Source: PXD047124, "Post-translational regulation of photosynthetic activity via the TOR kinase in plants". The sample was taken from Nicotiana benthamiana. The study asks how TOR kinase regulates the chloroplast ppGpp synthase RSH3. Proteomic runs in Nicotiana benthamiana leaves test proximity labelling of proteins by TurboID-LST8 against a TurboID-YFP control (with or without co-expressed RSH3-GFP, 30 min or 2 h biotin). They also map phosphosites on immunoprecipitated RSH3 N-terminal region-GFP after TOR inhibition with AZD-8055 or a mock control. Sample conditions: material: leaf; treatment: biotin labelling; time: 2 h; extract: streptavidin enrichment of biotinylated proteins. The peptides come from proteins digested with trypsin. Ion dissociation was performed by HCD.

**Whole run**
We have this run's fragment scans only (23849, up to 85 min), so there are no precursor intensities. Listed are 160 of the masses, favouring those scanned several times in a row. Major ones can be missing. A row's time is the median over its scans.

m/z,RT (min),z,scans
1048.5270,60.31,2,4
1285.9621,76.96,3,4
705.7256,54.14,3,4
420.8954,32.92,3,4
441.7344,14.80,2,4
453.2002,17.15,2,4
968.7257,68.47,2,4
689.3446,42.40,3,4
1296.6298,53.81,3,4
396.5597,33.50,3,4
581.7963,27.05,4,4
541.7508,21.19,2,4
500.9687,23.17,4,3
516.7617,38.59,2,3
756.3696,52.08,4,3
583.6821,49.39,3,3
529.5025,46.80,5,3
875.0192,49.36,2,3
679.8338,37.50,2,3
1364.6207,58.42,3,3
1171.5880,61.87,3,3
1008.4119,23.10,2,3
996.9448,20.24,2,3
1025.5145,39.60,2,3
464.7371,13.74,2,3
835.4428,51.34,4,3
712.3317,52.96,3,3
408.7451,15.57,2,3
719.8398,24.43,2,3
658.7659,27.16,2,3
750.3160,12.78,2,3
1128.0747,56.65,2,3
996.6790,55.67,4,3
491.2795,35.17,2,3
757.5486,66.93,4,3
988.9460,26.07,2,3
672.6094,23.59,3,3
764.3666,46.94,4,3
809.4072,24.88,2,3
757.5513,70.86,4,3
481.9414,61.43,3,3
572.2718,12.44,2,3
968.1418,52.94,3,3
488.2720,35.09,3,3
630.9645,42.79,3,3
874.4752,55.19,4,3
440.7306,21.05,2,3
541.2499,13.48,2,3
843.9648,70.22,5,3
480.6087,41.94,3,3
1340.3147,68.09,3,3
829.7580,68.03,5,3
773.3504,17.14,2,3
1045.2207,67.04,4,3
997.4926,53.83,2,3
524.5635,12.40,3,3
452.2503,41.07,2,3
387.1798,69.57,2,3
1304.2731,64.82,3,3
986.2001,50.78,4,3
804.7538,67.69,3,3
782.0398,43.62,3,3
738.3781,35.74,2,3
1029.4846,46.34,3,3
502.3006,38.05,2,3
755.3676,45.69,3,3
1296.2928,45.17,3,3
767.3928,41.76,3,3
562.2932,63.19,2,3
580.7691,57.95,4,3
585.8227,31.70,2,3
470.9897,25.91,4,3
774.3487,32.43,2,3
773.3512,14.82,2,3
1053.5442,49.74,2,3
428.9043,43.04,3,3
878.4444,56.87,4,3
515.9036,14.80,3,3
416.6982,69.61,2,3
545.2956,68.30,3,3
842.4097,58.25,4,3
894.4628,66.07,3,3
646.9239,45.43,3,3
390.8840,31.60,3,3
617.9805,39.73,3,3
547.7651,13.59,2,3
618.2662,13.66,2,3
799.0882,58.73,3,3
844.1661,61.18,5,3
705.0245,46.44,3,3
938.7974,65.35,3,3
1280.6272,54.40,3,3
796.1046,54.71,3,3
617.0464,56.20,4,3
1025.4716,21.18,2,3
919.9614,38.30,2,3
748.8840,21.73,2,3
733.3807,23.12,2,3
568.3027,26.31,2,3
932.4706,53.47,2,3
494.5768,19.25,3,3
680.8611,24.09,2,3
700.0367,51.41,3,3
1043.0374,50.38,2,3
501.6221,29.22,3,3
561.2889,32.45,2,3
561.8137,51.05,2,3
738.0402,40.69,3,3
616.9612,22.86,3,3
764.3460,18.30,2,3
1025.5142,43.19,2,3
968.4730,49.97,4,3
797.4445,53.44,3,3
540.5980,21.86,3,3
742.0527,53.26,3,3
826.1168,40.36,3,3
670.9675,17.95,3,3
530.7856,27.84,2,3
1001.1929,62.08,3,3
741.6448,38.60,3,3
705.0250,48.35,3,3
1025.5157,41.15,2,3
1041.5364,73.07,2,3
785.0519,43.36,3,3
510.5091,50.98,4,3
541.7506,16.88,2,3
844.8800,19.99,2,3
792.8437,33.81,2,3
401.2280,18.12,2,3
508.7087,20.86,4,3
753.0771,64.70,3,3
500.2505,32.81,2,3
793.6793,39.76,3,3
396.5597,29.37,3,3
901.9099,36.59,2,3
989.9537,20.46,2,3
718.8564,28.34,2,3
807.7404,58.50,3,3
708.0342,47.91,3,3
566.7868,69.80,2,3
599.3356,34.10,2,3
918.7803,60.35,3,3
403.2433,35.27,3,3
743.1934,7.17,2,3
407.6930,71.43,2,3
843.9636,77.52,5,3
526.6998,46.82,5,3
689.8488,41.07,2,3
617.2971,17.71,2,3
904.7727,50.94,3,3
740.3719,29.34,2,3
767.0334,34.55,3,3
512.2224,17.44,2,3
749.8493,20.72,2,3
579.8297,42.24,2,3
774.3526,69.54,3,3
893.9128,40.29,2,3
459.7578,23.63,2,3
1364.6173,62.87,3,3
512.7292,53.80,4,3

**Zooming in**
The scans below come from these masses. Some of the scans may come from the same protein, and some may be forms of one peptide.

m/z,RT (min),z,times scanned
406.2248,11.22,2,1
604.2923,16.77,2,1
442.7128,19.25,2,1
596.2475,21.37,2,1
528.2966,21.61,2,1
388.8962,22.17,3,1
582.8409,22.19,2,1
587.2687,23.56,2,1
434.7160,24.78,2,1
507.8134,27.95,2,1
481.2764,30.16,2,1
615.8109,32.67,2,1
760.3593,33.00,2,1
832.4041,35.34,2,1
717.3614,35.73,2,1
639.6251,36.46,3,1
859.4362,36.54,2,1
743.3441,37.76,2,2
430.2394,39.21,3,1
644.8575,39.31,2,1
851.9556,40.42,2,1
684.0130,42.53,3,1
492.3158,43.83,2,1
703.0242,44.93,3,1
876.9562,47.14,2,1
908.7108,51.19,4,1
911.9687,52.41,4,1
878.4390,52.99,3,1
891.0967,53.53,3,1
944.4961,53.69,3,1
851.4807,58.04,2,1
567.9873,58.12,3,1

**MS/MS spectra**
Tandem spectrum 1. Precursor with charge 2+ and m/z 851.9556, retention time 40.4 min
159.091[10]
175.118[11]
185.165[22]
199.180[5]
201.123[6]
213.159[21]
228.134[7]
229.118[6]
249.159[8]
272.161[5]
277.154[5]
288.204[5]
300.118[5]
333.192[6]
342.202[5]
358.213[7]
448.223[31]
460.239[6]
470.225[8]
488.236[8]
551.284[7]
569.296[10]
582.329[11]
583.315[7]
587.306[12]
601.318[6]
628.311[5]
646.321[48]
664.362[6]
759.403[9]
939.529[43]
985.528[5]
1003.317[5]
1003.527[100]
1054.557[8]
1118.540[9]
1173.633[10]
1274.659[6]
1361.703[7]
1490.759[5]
Annotation: 448.223 y4+, 646.321 y6+ +PT, 759.403 y7+ +L, 1003.527 y9+ +PF, 1173.633 y11+ +GI, 1361.703 y13+ +ST, 1490.759 y14+ +E, 213.159 b2+ +LV, 342.202 b3+ +E, 587.306 b6+ +STG, 628.311 y6-H2O+, 939.529 y9-CH4SO+, 985.528 y9-H2O+, 569.296 b6-H2O+, 185.165 a2+, 201.123 int VE-CO, 229.118 int VE, 272.161 int TGI, 358.213 int IPF
Match: LVESTGIPFLPTPM(+15.99)GK 99%
Source protein: 2-hydroxyacyl-CoA lyase (LOC107825460, A0A1S4D325, Nicotiana tabacum)

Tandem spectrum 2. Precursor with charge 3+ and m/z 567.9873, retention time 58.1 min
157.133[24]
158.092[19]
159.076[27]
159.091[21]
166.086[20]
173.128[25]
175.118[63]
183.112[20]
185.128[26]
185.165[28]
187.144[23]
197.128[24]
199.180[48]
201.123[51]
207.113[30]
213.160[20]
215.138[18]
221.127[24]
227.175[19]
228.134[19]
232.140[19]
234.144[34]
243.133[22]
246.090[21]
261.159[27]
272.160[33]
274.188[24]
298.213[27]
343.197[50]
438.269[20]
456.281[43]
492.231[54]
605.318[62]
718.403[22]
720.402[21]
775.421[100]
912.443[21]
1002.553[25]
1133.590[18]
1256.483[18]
Annotation: 234.144 y2+ +SK, 492.231 y4+ +EE, 605.318 y5+ +I, 718.403 y6+ +L, 775.421 y7+ +G, 1002.553 y9+ +NL, 1133.590 y10+ +M, 159.076 b2+ +SA, 272.160 b3+ +L, 343.197 b4+ +A, 456.281 b5+ +I, 438.269 b5-H2O+, 157.133 int AL-CO, 185.128 int AL, 199.180 int IL-CO, 215.138 int IE-CO, 227.175 int IL, 228.134 int NL, 243.133 int IE, 246.090 int MN, 298.213 int LAI
Match: SALAILMNLGLIEESK 99%
Source protein: Methylenetetrahydrofolate reductase (LOC107832493, A0A1S4DQY5, Nicotiana tabacum)

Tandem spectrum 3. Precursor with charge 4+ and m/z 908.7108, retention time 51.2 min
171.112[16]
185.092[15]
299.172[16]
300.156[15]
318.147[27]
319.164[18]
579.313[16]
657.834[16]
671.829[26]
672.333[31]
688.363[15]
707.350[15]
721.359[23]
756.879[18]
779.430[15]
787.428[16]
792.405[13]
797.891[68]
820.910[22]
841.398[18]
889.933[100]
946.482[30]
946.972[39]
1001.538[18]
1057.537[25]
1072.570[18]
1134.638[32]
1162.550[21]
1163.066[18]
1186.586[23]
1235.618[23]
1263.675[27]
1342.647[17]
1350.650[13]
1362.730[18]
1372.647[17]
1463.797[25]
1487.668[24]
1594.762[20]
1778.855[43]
Annotation: 688.363 y6+, 787.428 y7+ +V, 1001.538 y9+ +DV, 1072.570 y10+ +A, 1235.618 y11+ +Y, 1350.650 y12+ +D, 1594.762 y14+ +PF, 797.891 y14++, 841.398 y15++ +S, 1778.855 y16+ +P, 889.933 y16++, 946.482 y17++ +I, 1186.586 y34+++, 171.112 int GL, 185.092 int PS, 299.172 int VAAG, 300.156 int LAD
Match: AIM(+15.99)LADMAHISGLVAAGVIPSPFDYADVVTTTTHK via the M+3 peak 45% or AIMLADM(+15.99)AHISGLVAAGVIPSPFDYADVVTTTTHK via the M+3 peak 40% or other 15%
Source protein: Serine hydroxymethyltransferase (LOC104246713, A0A1U7YG19, Nicotiana sylvestris)

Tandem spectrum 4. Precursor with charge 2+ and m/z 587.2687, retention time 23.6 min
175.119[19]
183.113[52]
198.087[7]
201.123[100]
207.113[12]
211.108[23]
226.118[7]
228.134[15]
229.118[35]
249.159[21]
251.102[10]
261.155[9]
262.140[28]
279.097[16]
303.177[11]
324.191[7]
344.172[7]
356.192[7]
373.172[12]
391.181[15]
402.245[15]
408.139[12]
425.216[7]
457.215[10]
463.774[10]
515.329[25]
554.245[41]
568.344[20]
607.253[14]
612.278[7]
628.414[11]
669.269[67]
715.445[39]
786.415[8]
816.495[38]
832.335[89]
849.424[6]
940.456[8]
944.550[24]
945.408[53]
Annotation: 262.140 y2+ +DK, 391.181 y3+ +E, 554.245 y4+ +Y, 669.269 y5+ +D, 832.335 y6+ +Y, 945.408 y7+ +L, 229.118 b2+ +EV, 373.172 y3-H2O+, 211.108 b2-H2O+, 324.191 b3-H2O+, 201.123 a2+, 251.102 int YD-CO, 279.097 int YD, 408.139 int DYE
Match: EVLYDYEDK 99%
Source protein: Serine hydroxymethyltransferase (LOC104246713, A0A1U7YG19, Nicotiana sylvestris)
Probably mixed in: LNQTSILVQR/2 at m/z 586.34, with 175.119 y1+, 228.134 b2+, 303.177 y2+, 356.192 b3+, 402.245 y3+, 515.329 y4+, 628.414 y5+, 715.445 y6+, 816.495 y7+, 944.550 y8+

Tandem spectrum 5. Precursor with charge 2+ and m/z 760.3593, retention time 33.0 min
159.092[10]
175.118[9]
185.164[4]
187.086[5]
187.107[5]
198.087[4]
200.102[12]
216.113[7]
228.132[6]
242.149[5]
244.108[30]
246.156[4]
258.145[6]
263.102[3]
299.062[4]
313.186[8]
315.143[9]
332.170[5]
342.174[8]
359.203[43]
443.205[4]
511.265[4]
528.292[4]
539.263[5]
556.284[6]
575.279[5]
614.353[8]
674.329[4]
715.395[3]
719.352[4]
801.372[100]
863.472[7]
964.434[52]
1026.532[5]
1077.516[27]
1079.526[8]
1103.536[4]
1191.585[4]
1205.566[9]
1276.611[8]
Annotation: 175.118 y1+ +R, 359.203 y3+ +PS, 575.279 y5+ +TD, 801.372 y7+ +PE, 964.434 y8+ +Y, 1077.516 y9+ +L, 539.263 y9++, 1205.566 y10+ +Q, 1276.611 y11+ +A, 244.108 b2+ +GW, 315.143 b3+ +A, 443.205 b4+ +Q, 556.284 b5+ +L, 719.352 b6+ +Y, 342.174 y3-NH3+, 216.113 a2+, 528.292 a5+, 200.102 int AQ, 242.149 int QL, 313.186 int AQL, 159.092 imm(W)
Match: GWAQLYPETDPSR 99%
Source protein: a variant or close relative of Methylenetetrahydrofolate reductase (LOC107832493, A0A1S4DQY5, Nicotiana tabacum)

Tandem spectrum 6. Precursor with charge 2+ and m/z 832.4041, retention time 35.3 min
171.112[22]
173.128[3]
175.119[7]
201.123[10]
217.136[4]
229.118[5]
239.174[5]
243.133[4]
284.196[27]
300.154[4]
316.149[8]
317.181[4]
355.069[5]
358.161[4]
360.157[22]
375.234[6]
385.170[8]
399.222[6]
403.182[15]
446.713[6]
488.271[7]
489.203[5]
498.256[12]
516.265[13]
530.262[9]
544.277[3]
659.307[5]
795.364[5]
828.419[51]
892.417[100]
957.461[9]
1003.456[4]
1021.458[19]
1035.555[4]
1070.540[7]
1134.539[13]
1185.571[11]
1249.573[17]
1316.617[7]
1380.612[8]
Annotation: 175.119 y1+ +R, 375.234 y3+ +SI, 795.364 y7+, 892.417 y8+ +P, 446.713 y8++, 1021.458 y9+ +E, 1134.539 y10+ +L, 1249.573 y11+ +D, 1380.612 y12+ +M, 171.112 b2+ +AV, 284.196 b3+ +L, 530.262 b5+ +MD, 828.419 y8-CH4SO+, 957.461 y9-CH4SO+, 1003.456 y9-H2O+, 1070.540 y10-CH4SO+, 1185.571 y11-CH4SO+, 1316.617 y12-CH4SO+, 173.128 int SI-CO, 201.123 int SI, 229.118 int DL, 243.133 int LE, 316.149 int DSI, 358.161 int DLE, 360.157 int LMD, 385.170 int EPGT, 489.203 int MDLE
Match: AVLMDLEPGTM(+15.99)DSIR 99%
Source protein: Tubulin beta chain (LOC104240750, A0A1U7XPH3, Nicotiana sylvestris)

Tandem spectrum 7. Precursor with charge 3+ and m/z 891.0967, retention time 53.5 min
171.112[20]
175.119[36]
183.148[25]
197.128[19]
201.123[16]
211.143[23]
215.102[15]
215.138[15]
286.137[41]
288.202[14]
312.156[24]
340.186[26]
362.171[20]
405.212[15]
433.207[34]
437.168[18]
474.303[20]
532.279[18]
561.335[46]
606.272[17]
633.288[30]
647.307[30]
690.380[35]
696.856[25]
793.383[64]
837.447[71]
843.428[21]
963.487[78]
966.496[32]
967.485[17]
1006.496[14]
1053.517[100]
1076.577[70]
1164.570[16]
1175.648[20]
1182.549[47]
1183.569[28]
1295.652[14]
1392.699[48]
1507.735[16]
Annotation: 175.119 y1+ +R, 288.202 y2+ +L, 474.303 y4+ +SV, 561.335 y5+ +S, 690.380 y6+ +E, 837.447 y7+ +F, 966.496 y8+ +E, 1053.517 y9+ +S, 1182.549 y10+ +E, 1295.652 y11+ +L, 1392.699 y12+ +P, 696.856 y12++, 1507.735 y13+ +D, 171.112 b2+ +AV, 286.137 b3+ +D, 433.207 b4+ +F, 532.279 b5+ +V, 647.307 b6+ +D, 843.428 b8+ +PV, 1006.496 b9+ +Y, 1164.570 b11+ +SA, 405.212 a4+, 183.148 int PL-CO, 197.128 int PV, 211.143 int PL, 312.156 int VDP, 340.186 int PLE, 362.171 int VDF, 437.168 int YSAD, 633.288 int PVYSAD
Match: AVDFVDPVYSADPLESEFESSVLR 99%
Source protein: Prolyl endopeptidase (LOC104223747, A0A1U7W4M0, Nicotiana sylvestris)
Probably mixed in: VDLDYVLGIGGFDLER/2 at m/z 890.96, with 215.102 b2+, 793.383 y7+, 963.487 y9+, 1076.577 y10+, 1175.648 y11+

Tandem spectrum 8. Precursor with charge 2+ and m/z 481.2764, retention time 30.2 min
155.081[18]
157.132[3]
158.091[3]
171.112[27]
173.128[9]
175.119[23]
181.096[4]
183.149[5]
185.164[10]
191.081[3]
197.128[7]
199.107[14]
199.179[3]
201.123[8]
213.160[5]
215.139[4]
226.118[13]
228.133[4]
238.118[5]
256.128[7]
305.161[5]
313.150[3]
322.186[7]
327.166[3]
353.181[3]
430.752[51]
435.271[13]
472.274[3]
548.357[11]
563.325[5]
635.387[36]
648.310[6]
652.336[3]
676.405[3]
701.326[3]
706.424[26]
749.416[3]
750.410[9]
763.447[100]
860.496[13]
Annotation: 175.119 y1+ +R, 322.186 y2+ +F, 435.271 y3+ +I, 548.357 y4+ +I, 635.387 y5+ +S, 706.424 y6+ +A, 763.447 y7+ +G, 860.496 y8+ +P, 430.752 y8++, 199.107 b2+ +TP, 256.128 b3+ +G, 327.166 b4+ +A, 158.091 y1-NH3+, 305.161 y2-NH3+, 181.096 b2-H2O+, 238.118 b3-H2O+, 171.112 a2+, 228.133 a3+, 472.274 precursor-H2O++, 155.081 int PG, 173.128 int SI-CO, 201.123 int SI, 226.118 int PGA, 313.150 int PGAS
Match: TPGASIIFR 99%
Source protein: Acetylajmalan esterase-like (LOC104231039, A0A1U7WY77, Nicotiana sylvestris)

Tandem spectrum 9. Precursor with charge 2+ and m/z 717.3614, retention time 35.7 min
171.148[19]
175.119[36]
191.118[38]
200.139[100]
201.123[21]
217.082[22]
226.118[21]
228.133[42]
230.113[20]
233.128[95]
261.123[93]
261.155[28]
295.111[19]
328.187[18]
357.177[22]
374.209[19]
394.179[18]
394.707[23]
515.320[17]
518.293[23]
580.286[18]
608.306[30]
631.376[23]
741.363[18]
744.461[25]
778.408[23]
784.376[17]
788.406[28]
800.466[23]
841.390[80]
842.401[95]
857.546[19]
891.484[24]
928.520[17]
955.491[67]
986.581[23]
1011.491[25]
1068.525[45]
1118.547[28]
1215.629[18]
Annotation: 261.155 y2+ +NK, 741.363 y6+, 842.401 y7+ +T, 955.491 y8+ +L, 1118.547 y9+ +Y, 1215.629 y10+ +P, 608.306 y10++, 778.408 y7-CH4SO+, 191.118 a2+, 374.209 int PYL
Match: AFPYLTYM(+15.99)AVNK 99%
Source protein: a variant or close relative of Methylenetetrahydrofolate reductase (LOC107832493, A0A1S4DQY5, Nicotiana tabacum)

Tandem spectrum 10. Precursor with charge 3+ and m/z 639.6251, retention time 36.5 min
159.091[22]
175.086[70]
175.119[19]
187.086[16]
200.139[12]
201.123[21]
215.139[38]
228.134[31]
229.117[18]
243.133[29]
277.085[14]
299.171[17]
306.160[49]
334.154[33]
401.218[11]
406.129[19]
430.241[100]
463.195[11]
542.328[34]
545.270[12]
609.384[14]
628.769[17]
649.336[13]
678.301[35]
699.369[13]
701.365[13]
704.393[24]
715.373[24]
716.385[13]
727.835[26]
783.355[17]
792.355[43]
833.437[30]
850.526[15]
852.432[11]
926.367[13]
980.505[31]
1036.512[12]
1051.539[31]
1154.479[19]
Annotation: 175.119 y1+ +R, 430.241 y4+ +PTG, 545.270 y5+ +D, 715.373 y7+ +GI, 852.432 y8+ +H, 628.769 y11++ +C(+57.02)DE, 678.301 y12++ +V, 727.835 y13++ +V, 792.355 y14++ +E, 334.154 b2+ +FW, 463.195 b3+ +E, 783.355 y14-H2O++, 306.160 a2+, 201.123 int EV-CO, 229.117 int EV, 159.091 imm(W)
Match: FWEVVC(+57.02)DEHGIDPTGR 99%
Source protein: a variant or close relative of Tubulin beta chain (LOC104240750, A0A1U7XPH3, Nicotiana sylvestris)
Probably mixed in: LNAFESLELSR/2 at m/z 639.84, with 228.134 b2+, 299.171 b3+, 704.393 y6+, 833.437 y7+, 980.505 y8+, 1051.539 y9+

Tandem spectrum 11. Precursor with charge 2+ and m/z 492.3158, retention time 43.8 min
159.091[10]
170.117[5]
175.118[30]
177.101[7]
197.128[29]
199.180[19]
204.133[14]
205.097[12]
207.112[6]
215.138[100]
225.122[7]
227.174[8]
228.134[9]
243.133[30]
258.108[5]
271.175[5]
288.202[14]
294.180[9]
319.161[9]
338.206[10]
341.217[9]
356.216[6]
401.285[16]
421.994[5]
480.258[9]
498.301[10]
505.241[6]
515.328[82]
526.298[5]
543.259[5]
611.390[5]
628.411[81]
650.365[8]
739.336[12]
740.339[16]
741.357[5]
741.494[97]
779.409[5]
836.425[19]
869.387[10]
Annotation: 175.118 y1+ +R, 288.202 y2+ +L, 401.285 y3+ +L, 515.328 y4+ +N, 628.411 y5+ +L, 741.494 y6+ +L, 243.133 b2+ +EI, 356.216 b3+ +L, 271.175 y2-NH3+, 498.301 y4-NH3+, 611.390 y5-NH3+, 225.122 b2-H2O+, 338.206 b3-H2O+, 215.138 a2+, 199.180 int IL-CO, 227.174 int IL, 228.134 int LN, 341.217 int LLN
Match: EILLNLLR 99%
Source protein: Glucose-1-phosphate adenylyltransferase (LOC104212497, A0A1U7UVM1, Nicotiana sylvestris)
Probably mixed in: FGEAVWFK/2 at m/z 492.25, with 205.097 b2+, 294.180 y2+, 480.258 y3+, 650.365 y5+, 779.409 y6+, 836.425 y7+

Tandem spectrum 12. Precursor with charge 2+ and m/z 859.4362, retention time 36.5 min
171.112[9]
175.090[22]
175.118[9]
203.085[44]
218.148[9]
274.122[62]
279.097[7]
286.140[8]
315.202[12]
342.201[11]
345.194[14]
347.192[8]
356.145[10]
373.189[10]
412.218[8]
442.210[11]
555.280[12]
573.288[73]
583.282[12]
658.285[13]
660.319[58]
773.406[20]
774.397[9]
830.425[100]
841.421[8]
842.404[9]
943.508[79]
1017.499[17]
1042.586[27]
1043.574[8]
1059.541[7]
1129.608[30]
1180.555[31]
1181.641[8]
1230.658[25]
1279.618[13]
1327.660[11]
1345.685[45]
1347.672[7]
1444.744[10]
Annotation: 218.148 y2+ +AK, 347.192 y3+ +E, 573.288 y5+ +PE, 660.319 y6+ +S, 773.406 y7+ +L, 830.425 y8+ +G, 943.508 y9+ +L, 1042.586 y10+ +V, 1129.608 y11+ +S, 1230.658 y12+ +T, 1345.685 y13+ +D, 1444.744 y14+ +V, 203.085 b2+ +AM, 274.122 b3+ +A, 373.189 b4+ +V, 555.280 y5-H2O+, 658.285 b7-H2O+, 175.090 a2+, 345.194 a4+, 171.112 int AV, 286.140 int AVD, 356.145 int PEE
Match: AMAVDTSVLGLSPEEAK 99%
Source protein: Glucose-1-phosphate adenylyltransferase (LOC104212497, A0A1U7UVM1, Nicotiana sylvestris)

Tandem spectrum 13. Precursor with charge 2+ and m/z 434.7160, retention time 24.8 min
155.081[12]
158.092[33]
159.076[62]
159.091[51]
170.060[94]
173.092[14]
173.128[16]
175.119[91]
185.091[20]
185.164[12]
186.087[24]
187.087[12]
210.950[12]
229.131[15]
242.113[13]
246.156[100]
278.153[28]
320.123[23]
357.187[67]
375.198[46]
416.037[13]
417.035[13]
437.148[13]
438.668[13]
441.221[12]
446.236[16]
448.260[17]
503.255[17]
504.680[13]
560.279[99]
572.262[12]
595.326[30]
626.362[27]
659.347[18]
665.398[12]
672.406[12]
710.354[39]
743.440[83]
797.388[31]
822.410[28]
Annotation: 278.153 y2+ +MK, 448.260 y4+ +GL, 595.326 y5+ +F, 710.354 y6+ +D, 797.388 y7+ +S, 159.076 b2+ +AS
Match: ASDFGLMK 99%
Source protein: Glucose-1-phosphate adenylyltransferase (LOC104212497, A0A1U7UVM1, Nicotiana sylvestris)

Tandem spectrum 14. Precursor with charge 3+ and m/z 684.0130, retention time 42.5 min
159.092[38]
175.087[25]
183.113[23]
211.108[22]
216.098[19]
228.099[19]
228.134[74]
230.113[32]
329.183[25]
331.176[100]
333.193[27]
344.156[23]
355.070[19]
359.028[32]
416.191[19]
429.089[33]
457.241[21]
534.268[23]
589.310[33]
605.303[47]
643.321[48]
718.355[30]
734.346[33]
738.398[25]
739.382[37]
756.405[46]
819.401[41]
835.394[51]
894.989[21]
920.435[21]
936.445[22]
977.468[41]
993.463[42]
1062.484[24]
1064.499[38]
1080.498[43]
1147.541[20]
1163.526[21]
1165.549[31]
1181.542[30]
Annotation: -
Match: no reliable match

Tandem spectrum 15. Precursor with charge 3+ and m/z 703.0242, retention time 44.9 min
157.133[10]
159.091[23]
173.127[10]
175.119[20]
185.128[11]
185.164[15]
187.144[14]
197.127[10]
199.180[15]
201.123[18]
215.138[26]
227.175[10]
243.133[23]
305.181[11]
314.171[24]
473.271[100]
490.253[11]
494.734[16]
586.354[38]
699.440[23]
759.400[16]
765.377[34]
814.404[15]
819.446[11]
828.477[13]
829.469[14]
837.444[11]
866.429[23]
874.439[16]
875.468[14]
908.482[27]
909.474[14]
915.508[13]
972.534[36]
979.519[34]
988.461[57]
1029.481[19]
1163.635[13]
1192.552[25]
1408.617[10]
Annotation: 305.181 y3+ +SAK, 473.271 y5+ +PA, 586.354 y6+ +I, 699.440 y7+ +I, 828.477 y8+ +E, 915.508 y9+ +S, 972.534 y10+ +G, 490.253 b3+ +WRF, 759.400 b6+ +PTA, 988.461 b8+ +ND, 494.734 b8++, 1192.552 b10+ +FG, 1408.617 b12+ +SE, 866.429 b15++ +IIP, 201.123 y2-NH3+, 874.439 y17-NH3++, 199.180 int II-CO, 215.138 int EI-CO, 227.175 int II, 243.133 int EI, 159.091 imm(W)
Match: WRFPTANDFGSEIIPASAK 99%
Source protein: Glucose-1-phosphate adenylyltransferase (LOC104212497, A0A1U7UVM1, Nicotiana sylvestris)

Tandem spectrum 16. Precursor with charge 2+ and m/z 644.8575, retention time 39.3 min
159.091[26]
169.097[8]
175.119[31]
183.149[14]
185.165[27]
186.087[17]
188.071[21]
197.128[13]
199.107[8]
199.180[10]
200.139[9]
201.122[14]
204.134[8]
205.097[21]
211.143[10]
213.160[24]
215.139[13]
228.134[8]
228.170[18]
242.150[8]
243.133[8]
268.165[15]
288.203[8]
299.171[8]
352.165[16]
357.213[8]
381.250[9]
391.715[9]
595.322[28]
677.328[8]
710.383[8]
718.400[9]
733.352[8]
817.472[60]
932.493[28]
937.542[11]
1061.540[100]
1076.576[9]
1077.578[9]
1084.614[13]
Annotation: 205.097 y1+ +W, 352.165 y2+ +F, 718.400 y5+ +RPI, 817.472 y6+ +V, 932.493 y7+ +D, 1061.540 y8+ +E, 595.322 y9++ +K, 228.170 b2+ +VK, 357.213 b3+ +E, 937.542 b8+, 1084.614 b9+ +F, 211.143 b2-NH3+, 710.383 b6-NH3+, 159.091 imm(W)
Match: VKEDVRPIFW 99%
Source protein: Methylenetetrahydrofolate reductase (LOC107832493, A0A1S4DQY5, Nicotiana tabacum)

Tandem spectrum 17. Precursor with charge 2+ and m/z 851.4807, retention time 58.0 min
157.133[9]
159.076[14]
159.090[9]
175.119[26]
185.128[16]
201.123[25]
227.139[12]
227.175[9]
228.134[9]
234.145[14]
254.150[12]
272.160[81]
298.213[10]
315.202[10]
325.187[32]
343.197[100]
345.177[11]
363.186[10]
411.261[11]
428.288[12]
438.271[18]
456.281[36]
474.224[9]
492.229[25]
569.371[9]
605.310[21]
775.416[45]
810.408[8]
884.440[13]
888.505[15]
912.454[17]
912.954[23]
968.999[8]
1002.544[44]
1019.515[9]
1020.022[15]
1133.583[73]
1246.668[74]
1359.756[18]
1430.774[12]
Same neutral mass as scan 2, in a different charge state and at about the same time. The peaks in common include scan 2's b4+, b5+, y2+, y4+, y5+, y7+, y9+ and y10+.
Annotation: 234.145 y2+ +SK, 363.186 y3+ +E, 492.229 y4+ +E, 605.310 y5+ +I, 775.416 y7+ +GL, 888.505 y8+ +L, 1002.544 y9+ +N, 1133.583 y10+ +M, 1246.668 y11+ +L, 1359.756 y12+ +I, 159.076 b2+ +SA, 272.160 b3+ +L, 343.197 b4+ +A, 456.281 b5+ +I, 345.177 y3-H2O+, 254.150 b3-H2O+, 325.187 b4-H2O+, 438.271 b5-H2O+, 315.202 a4+, 428.288 a5+, 157.133 int AL-CO, 185.128 int AL, 227.175 int IL, 228.134 int NL, 298.213 int LAI
Match: SALAILMNLGLIEESK 99%
Source protein: Methylenetetrahydrofolate reductase (LOC107832493, A0A1S4DQY5, Nicotiana tabacum)

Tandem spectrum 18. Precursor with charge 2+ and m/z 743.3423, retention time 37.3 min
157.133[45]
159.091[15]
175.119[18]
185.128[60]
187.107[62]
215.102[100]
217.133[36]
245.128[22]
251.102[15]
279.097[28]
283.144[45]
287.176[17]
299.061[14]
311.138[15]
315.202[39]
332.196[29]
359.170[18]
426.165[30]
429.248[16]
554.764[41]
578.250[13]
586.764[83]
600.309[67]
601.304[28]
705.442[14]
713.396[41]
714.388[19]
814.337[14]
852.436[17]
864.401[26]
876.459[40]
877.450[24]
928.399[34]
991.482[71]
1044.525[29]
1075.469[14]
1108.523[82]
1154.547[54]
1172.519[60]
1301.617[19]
Annotation: 175.119 y1+ +R, 928.399 y7+, 1075.469 y8+ +F, 1172.519 y9+ +P, 586.764 y9++, 215.102 b2+ +DV, 864.401 y7-CH4SO+, 1108.523 y9-CH4SO+, 554.764 y9-CH4SO++, 578.250 y9-NH3++, 187.107 a2+, 359.170 int PFN
Match: DVVPFNFM(+15.99)TPM(+15.99)R 90%
Source protein: 2-hydroxyacyl-CoA lyase (LOC107825460, A0A1S4D325, Nicotiana tabacum)
Probably mixed in: LAFYDYIGNNPAK/2 at m/z 743.37, with 185.128 b2+, 315.202 y3+, 332.196 b3+, 429.248 y4+, 600.309 y6+, 713.396 y7+, 876.459 y8+, 991.482 y9+, 1154.547 y10+, 1301.617 y11+

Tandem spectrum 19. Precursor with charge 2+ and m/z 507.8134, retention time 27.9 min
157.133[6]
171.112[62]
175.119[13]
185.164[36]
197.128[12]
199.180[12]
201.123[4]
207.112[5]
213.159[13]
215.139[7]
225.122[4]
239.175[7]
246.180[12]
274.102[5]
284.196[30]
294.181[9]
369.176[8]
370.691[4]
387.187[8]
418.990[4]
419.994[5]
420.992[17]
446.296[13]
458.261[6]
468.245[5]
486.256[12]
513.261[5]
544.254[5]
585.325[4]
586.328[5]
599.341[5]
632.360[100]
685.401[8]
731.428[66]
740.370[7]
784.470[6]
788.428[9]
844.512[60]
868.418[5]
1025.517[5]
Annotation: 246.180 y2+ +VK, 446.296 y4+ +SL, 632.360 y6+ +GE, 731.428 y7+ +V, 844.512 y8+ +L, 171.112 b2+ +AV, 284.196 b3+ +L, 185.164 int VL-CO, 201.123 int SL, 213.159 int VL, 274.102 int GES, 387.187 int GESL
Match: AVLVGESLVK 99%
Source protein: indole-3-glycerol-phosphate synthase (LOC104242580, A0A1U7Y9N8, Nicotiana sylvestris)

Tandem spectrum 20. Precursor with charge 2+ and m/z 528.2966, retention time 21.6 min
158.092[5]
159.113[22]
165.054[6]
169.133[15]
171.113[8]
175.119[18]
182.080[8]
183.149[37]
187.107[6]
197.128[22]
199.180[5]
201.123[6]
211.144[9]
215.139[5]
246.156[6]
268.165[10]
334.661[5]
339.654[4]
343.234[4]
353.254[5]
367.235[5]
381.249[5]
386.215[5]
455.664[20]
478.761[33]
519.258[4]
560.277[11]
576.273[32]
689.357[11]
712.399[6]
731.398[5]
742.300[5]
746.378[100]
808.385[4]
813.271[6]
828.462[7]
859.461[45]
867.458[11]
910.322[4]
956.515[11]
Annotation: 175.119 y1+ +R, 576.273 y5+, 689.357 y6+ +I, 746.378 y7+ +G, 859.461 y8+ +I, 956.515 y9+ +P, 478.761 y9++, 197.128 b2+ +VP, 367.235 b4+ +IG, 158.092 y1-NH3+, 169.133 a2+, 171.113 int IG, 183.149 int PI-CO, 211.144 int PI, 268.165 int PIG, 381.249 int PIGI
Match: VPIGIGENTR 99%
Source protein: Glucose-1-phosphate adenylyltransferase (LOC104212497, A0A1U7UVM1, Nicotiana sylvestris)

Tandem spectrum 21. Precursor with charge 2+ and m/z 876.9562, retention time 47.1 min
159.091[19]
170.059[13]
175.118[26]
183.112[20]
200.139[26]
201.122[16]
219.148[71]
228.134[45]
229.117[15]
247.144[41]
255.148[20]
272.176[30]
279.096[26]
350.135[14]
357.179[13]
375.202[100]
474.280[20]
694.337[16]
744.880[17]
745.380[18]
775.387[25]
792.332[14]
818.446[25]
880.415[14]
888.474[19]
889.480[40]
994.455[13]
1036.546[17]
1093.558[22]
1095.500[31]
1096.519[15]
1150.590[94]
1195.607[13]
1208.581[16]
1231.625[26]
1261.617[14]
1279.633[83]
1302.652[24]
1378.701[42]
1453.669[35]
Annotation: 818.446 y7+, 889.480 y8+ +A, 1036.546 y9+ +F, 1150.590 y11+ +GG, 1378.701 y13+ +VE, 247.144 b2+ +FV, 375.202 b3+ +Q, 1095.500 b10+, 744.880 y14-H2O++, 219.148 a2+, 200.139 int VQ-CO, 201.122 int VE-CO, 228.134 int VQ, 229.117 int VE, 357.179 int QVE, 745.380 y14-H2O++ iso1
Match: FVQVEGGFAC(+57.02)ALDLVK 99%
Source protein: Methylenetetrahydrofolate reductase (LOC107832493, A0A1S4DQY5, Nicotiana tabacum)

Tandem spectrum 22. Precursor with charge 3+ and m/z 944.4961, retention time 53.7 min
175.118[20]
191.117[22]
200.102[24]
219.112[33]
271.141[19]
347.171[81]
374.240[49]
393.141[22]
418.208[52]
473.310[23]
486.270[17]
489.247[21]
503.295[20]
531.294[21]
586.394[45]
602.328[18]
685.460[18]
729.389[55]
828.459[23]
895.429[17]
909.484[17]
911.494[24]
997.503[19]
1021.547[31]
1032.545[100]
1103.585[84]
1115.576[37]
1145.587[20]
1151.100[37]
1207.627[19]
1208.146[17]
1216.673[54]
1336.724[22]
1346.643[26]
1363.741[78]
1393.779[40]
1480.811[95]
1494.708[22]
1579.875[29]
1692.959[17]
Annotation: 374.240 y3+ +NLK, 473.310 y4+ +V, 586.394 y5+ +L, 685.460 y6+ +V, 1393.779 y13+, 1480.811 y14+ +S, 1579.875 y15+ +V, 1692.959 y16+ +L, 1021.547 y19++ +GYE, 1115.576 y21++ +GM, 1151.100 y22++ +A, 1207.627 y23++ +L, 219.112 b2+ +FA, 347.171 b3+ +Q, 418.208 b4+ +A, 531.294 b5+ +L, 602.328 b6+ +A, 191.117 a2+, 503.295 a5+, 200.102 int AQ, 271.141 int AQA
Match: FAQALAGMGYELVSGGTENHLVLVNLK 99%
Source protein: Serine hydroxymethyltransferase (LOC104246713, A0A1U7YG19, Nicotiana sylvestris)

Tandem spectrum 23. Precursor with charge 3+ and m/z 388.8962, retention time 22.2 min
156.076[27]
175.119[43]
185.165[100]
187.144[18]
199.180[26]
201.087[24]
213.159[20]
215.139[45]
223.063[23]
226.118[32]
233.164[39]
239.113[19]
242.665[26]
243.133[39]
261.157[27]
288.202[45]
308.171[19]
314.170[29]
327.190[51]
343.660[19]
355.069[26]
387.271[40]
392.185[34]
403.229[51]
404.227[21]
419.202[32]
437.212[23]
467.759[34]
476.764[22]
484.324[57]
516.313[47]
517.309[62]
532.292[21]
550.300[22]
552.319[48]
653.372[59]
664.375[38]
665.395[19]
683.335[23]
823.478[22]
Annotation: 261.157 y2+ +NK, 403.229 y4+ +AA, 516.313 y5+ +I, 653.372 y6+ +H, 327.190 y6++, 823.478 y8+ +AV, 476.764 y9++ +E, 213.159 b2+ +VL, 467.759 y9-H2O++, 185.165 a2+, 308.171 int AVH, 314.170 int LEA, 437.212 int EAVH
Match: VLEAVHIAANK 99%
Source protein: Serine hydroxymethyltransferase (LOC104246713, A0A1U7YG19, Nicotiana sylvestris)

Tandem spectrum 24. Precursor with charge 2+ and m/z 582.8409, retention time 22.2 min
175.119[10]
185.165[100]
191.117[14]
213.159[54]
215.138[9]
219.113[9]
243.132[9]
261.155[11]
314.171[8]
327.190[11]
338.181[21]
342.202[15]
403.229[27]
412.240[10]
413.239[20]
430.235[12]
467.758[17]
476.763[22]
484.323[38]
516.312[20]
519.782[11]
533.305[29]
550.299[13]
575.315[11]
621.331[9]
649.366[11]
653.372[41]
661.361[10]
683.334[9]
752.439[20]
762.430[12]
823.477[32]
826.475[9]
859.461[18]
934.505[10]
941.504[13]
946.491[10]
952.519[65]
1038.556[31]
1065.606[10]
The same neutral mass as scan 23, in a different charge state and at about the same time. Recurring here: scan 23's b2+, y2+, y4+, y5+, y6+, y6++, y8+ and y9++.
Annotation: 261.155 y2+ +NK, 403.229 y4+ +AA, 516.312 y5+ +I, 653.372 y6+ +H, 327.190 y6++, 752.439 y7+ +V, 823.477 y8+ +A, 412.240 y8++, 952.519 y9+ +E, 476.763 y9++, 1065.606 y10+ +L, 533.305 y10++, 213.159 b2+ +VL, 342.202 b3+ +E, 413.239 b4+ +A, 649.366 b6+ +VH, 934.505 y9-H2O+, 467.758 y9-H2O++, 185.165 a2+, 215.138 int LE-CO, 243.132 int LE, 314.171 int LEA
Match: VLEAVHIAANK 99%
Source protein: Serine hydroxymethyltransferase (LOC104246713, A0A1U7YG19, Nicotiana sylvestris)
Probably mixed in: KPDLNDPVLR/2 at m/z 583.83, with 175.119 y1+, 484.323 y4+, 683.334 b6+, 826.475 y7+, 941.504 y8+, 1038.556 y9+

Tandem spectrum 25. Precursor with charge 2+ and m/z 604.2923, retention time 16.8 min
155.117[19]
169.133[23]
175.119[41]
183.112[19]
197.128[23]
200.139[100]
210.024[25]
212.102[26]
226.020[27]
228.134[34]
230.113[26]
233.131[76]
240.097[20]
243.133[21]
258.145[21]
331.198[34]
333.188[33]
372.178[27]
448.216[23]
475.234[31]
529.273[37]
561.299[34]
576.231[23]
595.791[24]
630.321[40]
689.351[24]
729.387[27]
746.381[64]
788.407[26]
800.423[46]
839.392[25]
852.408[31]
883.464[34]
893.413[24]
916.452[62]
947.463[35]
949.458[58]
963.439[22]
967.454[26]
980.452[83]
Annotation: 175.119 y1+ +R, 333.188 y3+ +AS, 448.216 y4+ +D, 561.299 y5+ +I, 689.351 y6+ +Q, 746.381 y7+ +G, 893.413 y8+ +M(+15.99), 980.452 y9+ +S, 228.134 b2+ +NL, 916.452 y9-CH4SO+, 200.139 a2+
Match: NLSM(+15.99)GQIDASR 99%
Source protein: 25.3 kDa vesicle transport protein-like isoform X1 (LOC104217349, A0A1U7VLN2, Nicotiana sylvestris)

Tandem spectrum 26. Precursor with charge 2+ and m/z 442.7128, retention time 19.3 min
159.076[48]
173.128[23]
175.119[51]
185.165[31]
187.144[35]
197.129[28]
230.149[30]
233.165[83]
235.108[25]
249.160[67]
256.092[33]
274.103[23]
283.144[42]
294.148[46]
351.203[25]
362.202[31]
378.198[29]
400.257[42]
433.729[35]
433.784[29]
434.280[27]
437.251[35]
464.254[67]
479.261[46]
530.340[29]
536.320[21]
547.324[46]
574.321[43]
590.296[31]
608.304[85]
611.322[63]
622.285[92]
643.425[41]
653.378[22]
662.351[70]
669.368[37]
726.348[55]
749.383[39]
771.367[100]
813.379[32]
Compared with scan 13, this peptide measures about 15.99 Da heavier. Shared peaks include scan 13's b2+. Shifted by that mass: that scan's y2+ to 294.148, y4+ to 464.254, y5+ to 611.322, y6+ to 726.348, y7+ to 813.379.
Annotation: 294.148 y2+ +M(+15.99)K, 464.254 y4+ +GL, 611.322 y5+ +F, 726.348 y6+ +D, 813.379 y7+ +S, 159.076 b2+ +AS, 274.103 b3+ +D, 230.149 y2-CH4SO+, 400.257 y4-CH4SO+, 547.324 y5-CH4SO+, 662.351 y6-CH4SO+, 749.383 y7-CH4SO+, 256.092 b3-H2O+
Match: ASDFGLM(+15.99)K 99%
Source protein: Glucose-1-phosphate adenylyltransferase (LOC104212497, A0A1U7UVM1, Nicotiana sylvestris)

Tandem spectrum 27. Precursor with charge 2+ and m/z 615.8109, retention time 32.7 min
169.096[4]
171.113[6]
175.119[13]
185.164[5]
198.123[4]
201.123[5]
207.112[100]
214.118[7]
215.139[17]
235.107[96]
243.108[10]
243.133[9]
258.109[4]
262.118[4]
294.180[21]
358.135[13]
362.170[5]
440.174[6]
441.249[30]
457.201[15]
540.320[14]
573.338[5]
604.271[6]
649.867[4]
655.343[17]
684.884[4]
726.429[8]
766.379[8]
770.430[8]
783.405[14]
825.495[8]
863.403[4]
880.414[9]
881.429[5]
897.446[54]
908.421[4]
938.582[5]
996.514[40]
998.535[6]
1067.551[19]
Annotation: 294.180 y2+ +FK, 441.249 y3+ +F, 540.320 y4+ +V, 655.343 y5+ +D, 783.405 y6+ +Q, 897.446 y7+ +N, 996.514 y8+ +V, 1067.551 y9+ +A, 235.107 b2+ +YA, 766.379 y6-NH3+, 880.414 y7-NH3+, 207.112 a2+, 171.113 int AV, 214.118 int VN, 243.108 int NQ, 358.135 int NQD, 362.170 int DVF, 457.201 int VNQD
Match: YAVNQDVFFK 99%
Source protein: Probable L-ascorbate peroxidase 6, chloroplastic isoform X1 (LOC104233186, A0A1U7XEF1, Nicotiana sylvestris)

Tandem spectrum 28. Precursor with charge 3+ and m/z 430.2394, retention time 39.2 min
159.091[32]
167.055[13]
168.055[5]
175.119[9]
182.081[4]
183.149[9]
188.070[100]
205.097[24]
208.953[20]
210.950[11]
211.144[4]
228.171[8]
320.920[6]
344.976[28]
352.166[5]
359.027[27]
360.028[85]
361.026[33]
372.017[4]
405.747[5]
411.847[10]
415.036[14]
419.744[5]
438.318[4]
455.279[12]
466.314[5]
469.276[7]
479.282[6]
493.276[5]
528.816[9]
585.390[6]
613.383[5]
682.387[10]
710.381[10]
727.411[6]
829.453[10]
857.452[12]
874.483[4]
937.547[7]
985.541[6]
Same neutral mass as scan 16, at another charge and at about the same time. The peaks in common include that scan's b2+, b8+, y1+ and y2+.
Annotation: 205.097 y1+ +W, 352.166 y2+ +F, 228.171 b2+ +VK, 727.411 b6+, 937.547 b8+ +PI, 469.276 b8++, 211.144 b2-NH3+, 710.381 b6-NH3+, 159.091 imm(W)
Match: VKEDVRPIFW 85% or other 15%
Source protein: Methylenetetrahydrofolate reductase (LOC107832493, A0A1S4DQY5, Nicotiana tabacum)

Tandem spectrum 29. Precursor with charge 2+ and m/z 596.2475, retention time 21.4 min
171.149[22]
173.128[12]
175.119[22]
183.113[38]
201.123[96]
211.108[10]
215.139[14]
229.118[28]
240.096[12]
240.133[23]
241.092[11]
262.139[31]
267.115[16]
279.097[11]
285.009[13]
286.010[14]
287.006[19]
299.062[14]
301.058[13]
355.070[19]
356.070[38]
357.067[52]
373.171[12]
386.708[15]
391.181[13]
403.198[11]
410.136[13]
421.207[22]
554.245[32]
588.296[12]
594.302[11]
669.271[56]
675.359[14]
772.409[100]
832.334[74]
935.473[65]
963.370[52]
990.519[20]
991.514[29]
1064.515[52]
Annotation: 262.139 y2+ +DK, 391.181 y3+ +E, 554.245 y4+ +Y, 669.271 y5+ +D, 832.334 y6+ +Y, 963.370 y7+ +M, 229.118 b2+ +EV, 373.171 y3-H2O+, 211.108 b2-H2O+, 201.123 a2+, 410.136 int MYD
Match: EVMYDYEDK 99%
Source protein: a variant or close relative of Serine hydroxymethyltransferase (LOC104246713, A0A1U7YG19, Nicotiana sylvestris)

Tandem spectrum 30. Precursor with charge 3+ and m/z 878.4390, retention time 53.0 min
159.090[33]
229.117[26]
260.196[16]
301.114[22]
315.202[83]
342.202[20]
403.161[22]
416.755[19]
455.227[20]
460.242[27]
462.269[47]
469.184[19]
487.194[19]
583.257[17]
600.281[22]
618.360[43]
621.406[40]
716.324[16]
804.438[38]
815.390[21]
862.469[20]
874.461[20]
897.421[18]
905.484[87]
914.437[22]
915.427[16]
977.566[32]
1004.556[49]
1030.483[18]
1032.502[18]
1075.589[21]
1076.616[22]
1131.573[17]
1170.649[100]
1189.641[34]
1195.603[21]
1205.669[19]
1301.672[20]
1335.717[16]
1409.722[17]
Annotation: 315.202 y3+ +PAK, 462.269 y4+ +F, 618.360 y6+ +GV, 804.438 y7+ +W, 905.484 y8+ +T, 1004.556 y9+ +V, 1075.589 y10+ +A, 1189.641 y11+ +N, 301.114 b3+ +EGN, 487.194 b4+ +W, 600.281 b5+ +I, 914.437 b8+ +SNI, 469.184 b4-H2O+, 583.257 b5-NH3+, 897.421 b8-NH3+, 159.090 imm(W)
Match: EGNWISNISQTDVNAVTWGVFPAK 99%
Source protein: a variant or close relative of Methylenetetrahydrofolate reductase (LOC107832493, A0A1S4DQY5, Nicotiana tabacum)

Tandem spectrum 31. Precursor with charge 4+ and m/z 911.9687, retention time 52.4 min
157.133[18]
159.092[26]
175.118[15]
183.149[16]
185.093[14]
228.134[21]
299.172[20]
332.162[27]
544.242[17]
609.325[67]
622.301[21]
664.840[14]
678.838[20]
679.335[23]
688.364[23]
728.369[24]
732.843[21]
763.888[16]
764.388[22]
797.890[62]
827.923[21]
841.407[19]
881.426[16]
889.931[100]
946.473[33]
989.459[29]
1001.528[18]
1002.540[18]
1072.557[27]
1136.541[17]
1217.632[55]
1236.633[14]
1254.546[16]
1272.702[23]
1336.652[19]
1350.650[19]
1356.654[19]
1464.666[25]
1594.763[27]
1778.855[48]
Annotation: 688.364 y6+, 1001.528 y9+ +DVV, 1072.557 y10+ +A, 1350.650 y12+ +DY, 1594.763 y14+ +PF, 797.890 y14++, 841.407 y15++ +S, 1778.855 y16+ +P, 889.931 y16++, 946.473 y17++ +I, 332.162 b3+ +AIM(+15.99), 622.301 b12++, 1356.654 b13+ +L, 678.838 b13++, 728.369 b14++ +V, 763.888 b15++ +A, 827.923 b17++ +AG, 1217.632 y11-H2O+, 881.426 y16-NH3++, 157.133 a2+, 185.093 int PS, 228.134 int AGV, 299.172 int VAAG, 544.242 int PSPFD, 679.335 b13++ iso1, 764.388 b15++ iso1, 1002.540 y9+ iso1
Match: AIM(+15.99)LADM(+15.99)AHISGLVAAGVIPSPFDYADVVTTTTHK 90%
Source protein: Serine hydroxymethyltransferase (LOC104246713, A0A1U7YG19, Nicotiana sylvestris)

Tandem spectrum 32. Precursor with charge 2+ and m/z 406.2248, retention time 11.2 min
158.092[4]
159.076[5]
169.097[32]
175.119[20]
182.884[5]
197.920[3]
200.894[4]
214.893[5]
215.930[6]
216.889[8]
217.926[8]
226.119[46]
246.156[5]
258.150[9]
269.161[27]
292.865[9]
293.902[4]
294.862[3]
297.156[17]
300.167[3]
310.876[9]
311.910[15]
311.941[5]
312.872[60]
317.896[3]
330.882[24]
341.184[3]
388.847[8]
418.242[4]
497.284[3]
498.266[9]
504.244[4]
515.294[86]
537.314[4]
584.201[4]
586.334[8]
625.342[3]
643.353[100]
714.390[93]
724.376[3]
Annotation: 175.119 y1+ +R, 246.156 y2+ +A, 418.242 y4+ +TA, 515.294 y5+ +P, 258.150 y5++, 586.334 y6+ +A, 643.353 y7+ +G, 714.390 y8+ +A, 169.097 b2+ +PA, 226.119 b3+ +G, 297.156 b4+ +A, 158.092 y1-NH3+, 300.167 y3-NH3+, 497.284 y5-H2O+, 498.266 y5-NH3+, 625.342 y7-H2O+, 269.161 a4+, 341.184 int APTA
Match: PAGAPTAAR 99%
Source protein: 40S ribosomal protein S26 (LOC104243709, A0A1U7YDC6, Nicotiana sylvestris)

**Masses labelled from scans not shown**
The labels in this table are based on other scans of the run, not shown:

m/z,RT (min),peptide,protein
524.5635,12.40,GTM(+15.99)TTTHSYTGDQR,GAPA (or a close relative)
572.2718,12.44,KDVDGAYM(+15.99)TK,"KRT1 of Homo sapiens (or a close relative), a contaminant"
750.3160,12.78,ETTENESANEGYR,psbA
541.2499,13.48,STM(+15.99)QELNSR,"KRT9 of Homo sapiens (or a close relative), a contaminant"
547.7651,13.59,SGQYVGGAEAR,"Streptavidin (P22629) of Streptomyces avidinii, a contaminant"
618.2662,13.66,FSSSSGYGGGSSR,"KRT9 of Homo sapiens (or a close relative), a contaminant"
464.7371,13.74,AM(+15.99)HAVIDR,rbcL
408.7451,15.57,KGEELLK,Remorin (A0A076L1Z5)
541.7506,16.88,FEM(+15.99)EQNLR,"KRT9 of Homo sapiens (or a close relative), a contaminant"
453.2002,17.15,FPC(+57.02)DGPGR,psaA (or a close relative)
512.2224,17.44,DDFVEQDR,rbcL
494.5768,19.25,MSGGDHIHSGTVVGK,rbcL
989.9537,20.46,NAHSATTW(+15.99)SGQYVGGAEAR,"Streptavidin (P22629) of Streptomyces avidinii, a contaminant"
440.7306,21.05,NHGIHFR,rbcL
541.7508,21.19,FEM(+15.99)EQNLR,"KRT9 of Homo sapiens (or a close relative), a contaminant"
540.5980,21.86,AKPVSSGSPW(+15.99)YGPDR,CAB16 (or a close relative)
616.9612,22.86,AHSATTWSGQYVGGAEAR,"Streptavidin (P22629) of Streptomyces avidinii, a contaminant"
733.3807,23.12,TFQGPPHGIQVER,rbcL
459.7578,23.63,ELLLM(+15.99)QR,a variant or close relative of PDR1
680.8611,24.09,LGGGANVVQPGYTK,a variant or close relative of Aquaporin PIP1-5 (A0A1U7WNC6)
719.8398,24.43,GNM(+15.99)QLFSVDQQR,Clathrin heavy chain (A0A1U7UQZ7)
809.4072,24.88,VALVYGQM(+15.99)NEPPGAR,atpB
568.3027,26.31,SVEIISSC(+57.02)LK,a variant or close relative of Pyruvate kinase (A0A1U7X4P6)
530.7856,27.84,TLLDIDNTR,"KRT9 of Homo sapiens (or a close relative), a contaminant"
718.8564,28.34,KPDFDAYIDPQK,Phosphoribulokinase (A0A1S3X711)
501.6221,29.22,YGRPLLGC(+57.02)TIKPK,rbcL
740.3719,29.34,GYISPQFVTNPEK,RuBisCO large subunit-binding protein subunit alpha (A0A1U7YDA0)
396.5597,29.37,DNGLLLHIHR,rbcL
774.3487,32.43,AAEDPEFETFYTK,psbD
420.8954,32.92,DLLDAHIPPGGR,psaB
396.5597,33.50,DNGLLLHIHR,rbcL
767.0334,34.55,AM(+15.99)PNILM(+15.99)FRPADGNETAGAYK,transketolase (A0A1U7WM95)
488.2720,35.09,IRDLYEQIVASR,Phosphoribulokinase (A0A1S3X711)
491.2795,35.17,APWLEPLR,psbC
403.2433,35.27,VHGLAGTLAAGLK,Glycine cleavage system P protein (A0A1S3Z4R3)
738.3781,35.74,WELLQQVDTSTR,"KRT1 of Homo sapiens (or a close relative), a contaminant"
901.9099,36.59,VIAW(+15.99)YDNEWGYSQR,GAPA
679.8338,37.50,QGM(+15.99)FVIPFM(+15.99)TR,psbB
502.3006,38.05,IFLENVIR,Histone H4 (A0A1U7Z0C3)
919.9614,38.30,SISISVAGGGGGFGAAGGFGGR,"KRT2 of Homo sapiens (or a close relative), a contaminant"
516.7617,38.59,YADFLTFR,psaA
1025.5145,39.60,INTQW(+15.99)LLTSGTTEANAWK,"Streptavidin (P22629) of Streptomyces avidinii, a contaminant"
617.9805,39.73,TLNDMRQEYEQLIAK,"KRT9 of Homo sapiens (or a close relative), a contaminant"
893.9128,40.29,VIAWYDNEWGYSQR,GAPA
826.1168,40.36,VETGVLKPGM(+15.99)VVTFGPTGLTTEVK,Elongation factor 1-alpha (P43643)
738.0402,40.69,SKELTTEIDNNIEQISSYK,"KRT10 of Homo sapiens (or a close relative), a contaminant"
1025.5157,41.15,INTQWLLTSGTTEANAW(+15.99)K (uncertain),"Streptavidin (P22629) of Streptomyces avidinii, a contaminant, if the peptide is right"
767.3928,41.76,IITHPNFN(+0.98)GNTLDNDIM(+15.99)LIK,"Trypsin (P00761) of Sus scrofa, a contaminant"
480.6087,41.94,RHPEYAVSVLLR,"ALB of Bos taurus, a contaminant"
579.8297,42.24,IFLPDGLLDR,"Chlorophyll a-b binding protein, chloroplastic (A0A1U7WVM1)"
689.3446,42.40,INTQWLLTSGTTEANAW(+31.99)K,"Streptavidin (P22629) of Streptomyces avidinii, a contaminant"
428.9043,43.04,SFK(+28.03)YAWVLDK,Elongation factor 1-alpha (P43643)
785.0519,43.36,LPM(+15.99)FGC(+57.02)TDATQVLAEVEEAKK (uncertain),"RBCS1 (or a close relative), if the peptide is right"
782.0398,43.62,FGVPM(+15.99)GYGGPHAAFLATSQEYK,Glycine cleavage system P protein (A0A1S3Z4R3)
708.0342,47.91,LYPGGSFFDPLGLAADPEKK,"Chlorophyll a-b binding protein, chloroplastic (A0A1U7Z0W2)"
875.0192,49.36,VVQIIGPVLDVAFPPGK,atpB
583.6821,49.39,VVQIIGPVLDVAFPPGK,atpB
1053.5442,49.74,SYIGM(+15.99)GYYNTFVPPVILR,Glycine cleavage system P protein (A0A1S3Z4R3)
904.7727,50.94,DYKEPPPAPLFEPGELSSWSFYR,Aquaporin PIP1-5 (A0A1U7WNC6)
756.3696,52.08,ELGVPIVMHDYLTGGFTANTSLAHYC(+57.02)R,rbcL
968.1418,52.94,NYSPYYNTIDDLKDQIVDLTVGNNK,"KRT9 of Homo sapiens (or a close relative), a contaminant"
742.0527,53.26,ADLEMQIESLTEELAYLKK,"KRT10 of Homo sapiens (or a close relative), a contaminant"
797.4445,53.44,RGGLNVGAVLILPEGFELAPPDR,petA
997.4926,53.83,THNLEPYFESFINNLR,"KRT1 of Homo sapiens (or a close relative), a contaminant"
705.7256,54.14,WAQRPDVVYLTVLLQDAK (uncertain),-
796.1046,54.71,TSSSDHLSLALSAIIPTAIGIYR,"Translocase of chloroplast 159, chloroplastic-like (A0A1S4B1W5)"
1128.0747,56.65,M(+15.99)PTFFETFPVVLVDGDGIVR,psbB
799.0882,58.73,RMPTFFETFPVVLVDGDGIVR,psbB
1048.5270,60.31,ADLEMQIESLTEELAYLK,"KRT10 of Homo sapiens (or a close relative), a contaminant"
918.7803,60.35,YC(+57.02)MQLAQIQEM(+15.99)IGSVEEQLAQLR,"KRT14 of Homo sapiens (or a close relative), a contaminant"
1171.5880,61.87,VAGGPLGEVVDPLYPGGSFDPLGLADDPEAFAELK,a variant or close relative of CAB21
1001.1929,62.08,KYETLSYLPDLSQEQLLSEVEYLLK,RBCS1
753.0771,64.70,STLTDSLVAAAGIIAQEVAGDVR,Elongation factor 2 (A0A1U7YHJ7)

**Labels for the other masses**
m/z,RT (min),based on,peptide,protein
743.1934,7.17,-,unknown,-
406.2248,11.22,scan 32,PAGAPTAAR,40S ribosomal protein S26 (A0A1U7YDC6)
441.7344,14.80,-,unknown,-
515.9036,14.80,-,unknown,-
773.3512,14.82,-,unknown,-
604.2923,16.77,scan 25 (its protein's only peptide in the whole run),NLSM(+15.99)GQIDASR,25.3 kDa vesicle transport protein-like isoform X1 (A0A1U7VLN2) (rests on one peptide)
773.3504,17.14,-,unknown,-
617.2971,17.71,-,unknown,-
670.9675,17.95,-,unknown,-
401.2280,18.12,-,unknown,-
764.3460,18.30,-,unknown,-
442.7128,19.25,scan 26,ASDFGLM(+15.99)K,Glucose-1-phosphate adenylyltransferase (A0A1U7UVM1)
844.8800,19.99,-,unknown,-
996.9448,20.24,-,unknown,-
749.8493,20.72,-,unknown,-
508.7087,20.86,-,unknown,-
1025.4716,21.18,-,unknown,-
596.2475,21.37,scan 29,EVMYDYEDK,a variant or close relative of Serine hydroxymethyltransferase (A0A1U7YG19)
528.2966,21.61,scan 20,VPIGIGENTR,Glucose-1-phosphate adenylyltransferase (A0A1U7UVM1)
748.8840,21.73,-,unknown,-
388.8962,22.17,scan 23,VLEAVHIAANK,Serine hydroxymethyltransferase (A0A1U7YG19)
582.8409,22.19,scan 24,VLEAVHIAANK,Serine hydroxymethyltransferase (A0A1U7YG19)
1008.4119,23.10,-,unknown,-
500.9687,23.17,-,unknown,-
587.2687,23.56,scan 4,EVLYDYEDK,Serine hydroxymethyltransferase (A0A1U7YG19)
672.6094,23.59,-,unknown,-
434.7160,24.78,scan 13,ASDFGLMK,Glucose-1-phosphate adenylyltransferase (A0A1U7UVM1)
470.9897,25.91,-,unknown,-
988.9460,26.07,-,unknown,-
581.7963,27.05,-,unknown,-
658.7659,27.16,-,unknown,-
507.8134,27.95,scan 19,AVLVGESLVK,indole-3-glycerol-phosphate synthase (A0A1U7Y9N8)
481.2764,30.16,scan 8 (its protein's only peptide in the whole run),TPGASIIFR,Acetylajmalan esterase-like (A0A1U7WY77) (rests on one peptide)
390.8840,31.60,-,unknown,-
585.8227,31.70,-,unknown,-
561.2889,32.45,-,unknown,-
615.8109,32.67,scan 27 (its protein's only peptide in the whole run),YAVNQDVFFK,"Probable L-ascorbate peroxidase 6, chloroplastic isoform X1 (A0A1U7XEF1) (rests on one peptide)"
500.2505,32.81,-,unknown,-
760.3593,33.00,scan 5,GWAQLYPETDPSR,a variant or close relative of Methylenetetrahydrofolate reductase (A0A1S4DQY5)
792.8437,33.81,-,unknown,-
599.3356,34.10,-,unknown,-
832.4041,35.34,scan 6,AVLMDLEPGTM(+15.99)DSIR,Tubulin beta chain (A0A1U7XPH3)
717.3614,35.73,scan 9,AFPYLTYM(+15.99)AVNK,a variant or close relative of Methylenetetrahydrofolate reductase (A0A1S4DQY5)
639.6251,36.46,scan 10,FWEVVC(+57.02)DEHGIDPTGR,a variant or close relative of Tubulin beta chain (A0A1U7XPH3)
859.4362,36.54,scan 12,AMAVDTSVLGLSPEEAK,Glucose-1-phosphate adenylyltransferase (A0A1U7UVM1)
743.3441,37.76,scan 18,DVVPFNFM(+15.99)TPM(+15.99)R,2-hydroxyacyl-CoA lyase (A0A1S4D325)
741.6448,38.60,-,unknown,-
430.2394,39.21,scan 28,VKEDVRPIFW,Methylenetetrahydrofolate reductase (A0A1S4DQY5)
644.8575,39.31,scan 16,VKEDVRPIFW,Methylenetetrahydrofolate reductase (A0A1S4DQY5)
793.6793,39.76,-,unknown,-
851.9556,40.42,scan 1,LVESTGIPFLPTPM(+15.99)GK,2-hydroxyacyl-CoA lyase (A0A1S4D325)
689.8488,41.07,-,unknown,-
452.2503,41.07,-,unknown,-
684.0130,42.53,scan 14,unknown,-
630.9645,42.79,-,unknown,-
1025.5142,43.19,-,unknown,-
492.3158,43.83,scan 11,EILLNLLR,Glucose-1-phosphate adenylyltransferase (A0A1U7UVM1)
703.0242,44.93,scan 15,WRFPTANDFGSEIIPASAK,Glucose-1-phosphate adenylyltransferase (A0A1U7UVM1)
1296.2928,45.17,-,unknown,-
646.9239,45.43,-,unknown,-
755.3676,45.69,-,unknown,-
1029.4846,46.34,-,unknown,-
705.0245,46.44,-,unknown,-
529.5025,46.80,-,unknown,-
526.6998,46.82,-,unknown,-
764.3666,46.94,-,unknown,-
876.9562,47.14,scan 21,FVQVEGGFAC(+57.02)ALDLVK,Methylenetetrahydrofolate reductase (A0A1S4DQY5)
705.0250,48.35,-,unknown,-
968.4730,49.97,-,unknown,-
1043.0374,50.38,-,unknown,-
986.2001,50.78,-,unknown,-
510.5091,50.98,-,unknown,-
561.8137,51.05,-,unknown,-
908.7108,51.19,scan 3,AIM(+15.99)LADMAHISGLVAAGVIPSPFDYADVVTTTTHK via the M+3 peak (site uncertain),Serine hydroxymethyltransferase (A0A1U7YG19)
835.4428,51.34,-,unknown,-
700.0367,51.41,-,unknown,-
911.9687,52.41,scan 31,AIM(+15.99)LADM(+15.99)AHISGLVAAGVIPSPFDYADVVTTTTHK,Serine hydroxymethyltransferase (A0A1U7YG19)
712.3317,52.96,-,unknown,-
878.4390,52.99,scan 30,EGNWISNISQTDVNAVTWGVFPAK,a variant or close relative of Methylenetetrahydrofolate reductase (A0A1S4DQY5)
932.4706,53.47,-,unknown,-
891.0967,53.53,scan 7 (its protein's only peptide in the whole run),AVDFVDPVYSADPLESEFESSVLR,Prolyl endopeptidase (A0A1U7W4M0) (rests on one peptide)
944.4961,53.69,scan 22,FAQALAGMGYELVSGGTENHLVLVNLK,Serine hydroxymethyltransferase (A0A1U7YG19)
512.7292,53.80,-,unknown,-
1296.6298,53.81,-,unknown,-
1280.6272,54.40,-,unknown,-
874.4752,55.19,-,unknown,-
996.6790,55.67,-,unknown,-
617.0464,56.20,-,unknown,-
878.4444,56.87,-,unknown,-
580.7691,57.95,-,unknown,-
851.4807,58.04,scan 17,SALAILMNLGLIEESK,Methylenetetrahydrofolate reductase (A0A1S4DQY5)
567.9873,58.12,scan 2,SALAILMNLGLIEESK,Methylenetetrahydrofolate reductase (A0A1S4DQY5)
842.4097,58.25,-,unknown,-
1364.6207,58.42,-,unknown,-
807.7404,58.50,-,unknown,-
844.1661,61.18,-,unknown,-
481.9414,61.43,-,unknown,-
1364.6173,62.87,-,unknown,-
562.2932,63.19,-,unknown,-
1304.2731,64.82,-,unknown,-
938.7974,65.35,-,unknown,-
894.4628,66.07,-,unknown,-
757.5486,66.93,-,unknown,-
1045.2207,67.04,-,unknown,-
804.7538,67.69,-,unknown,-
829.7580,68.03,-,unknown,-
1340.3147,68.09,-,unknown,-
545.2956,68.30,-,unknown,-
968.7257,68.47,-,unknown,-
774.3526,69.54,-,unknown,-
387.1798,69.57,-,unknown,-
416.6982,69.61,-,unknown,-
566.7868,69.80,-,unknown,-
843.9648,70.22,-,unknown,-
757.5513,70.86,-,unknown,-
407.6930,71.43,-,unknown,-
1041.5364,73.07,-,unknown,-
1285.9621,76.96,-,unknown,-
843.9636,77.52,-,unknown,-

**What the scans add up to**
- Scans 1 and 18: 2 peptides of 2-hydroxyacyl-CoA lyase (LOC107825460, A0A1S4D325, Nicotiana tabacum). These scans cover residues 241-256 and 375-386 of its 574 residues.
- Scans 2, 5, 9, 16, 17, 21, 28 and 30: 6 peptides of Methylenetetrahydrofolate reductase (LOC107832493, A0A1S4DQY5, Nicotiana tabacum) or of its close relatives.
- Scans 3, 4, 22, 23, 24, 29 and 31: 5 peptides of Serine hydroxymethyltransferase (LOC104246713, A0A1U7YG19, Nicotiana sylvestris) or of its close relatives.
- Scans 6 and 10: 2 peptides of Tubulin beta chain (LOC104240750, A0A1U7XPH3, Nicotiana sylvestris) or of its close relatives.
- Scans 11, 12, 13, 15, 20 and 26: 5 peptides of Glucose-1-phosphate adenylyltransferase (LOC104212497, A0A1U7UVM1, Nicotiana sylvestris). These scans cover residues 249-256, 277-293, 309-335 and 456-465 of its 520 residues.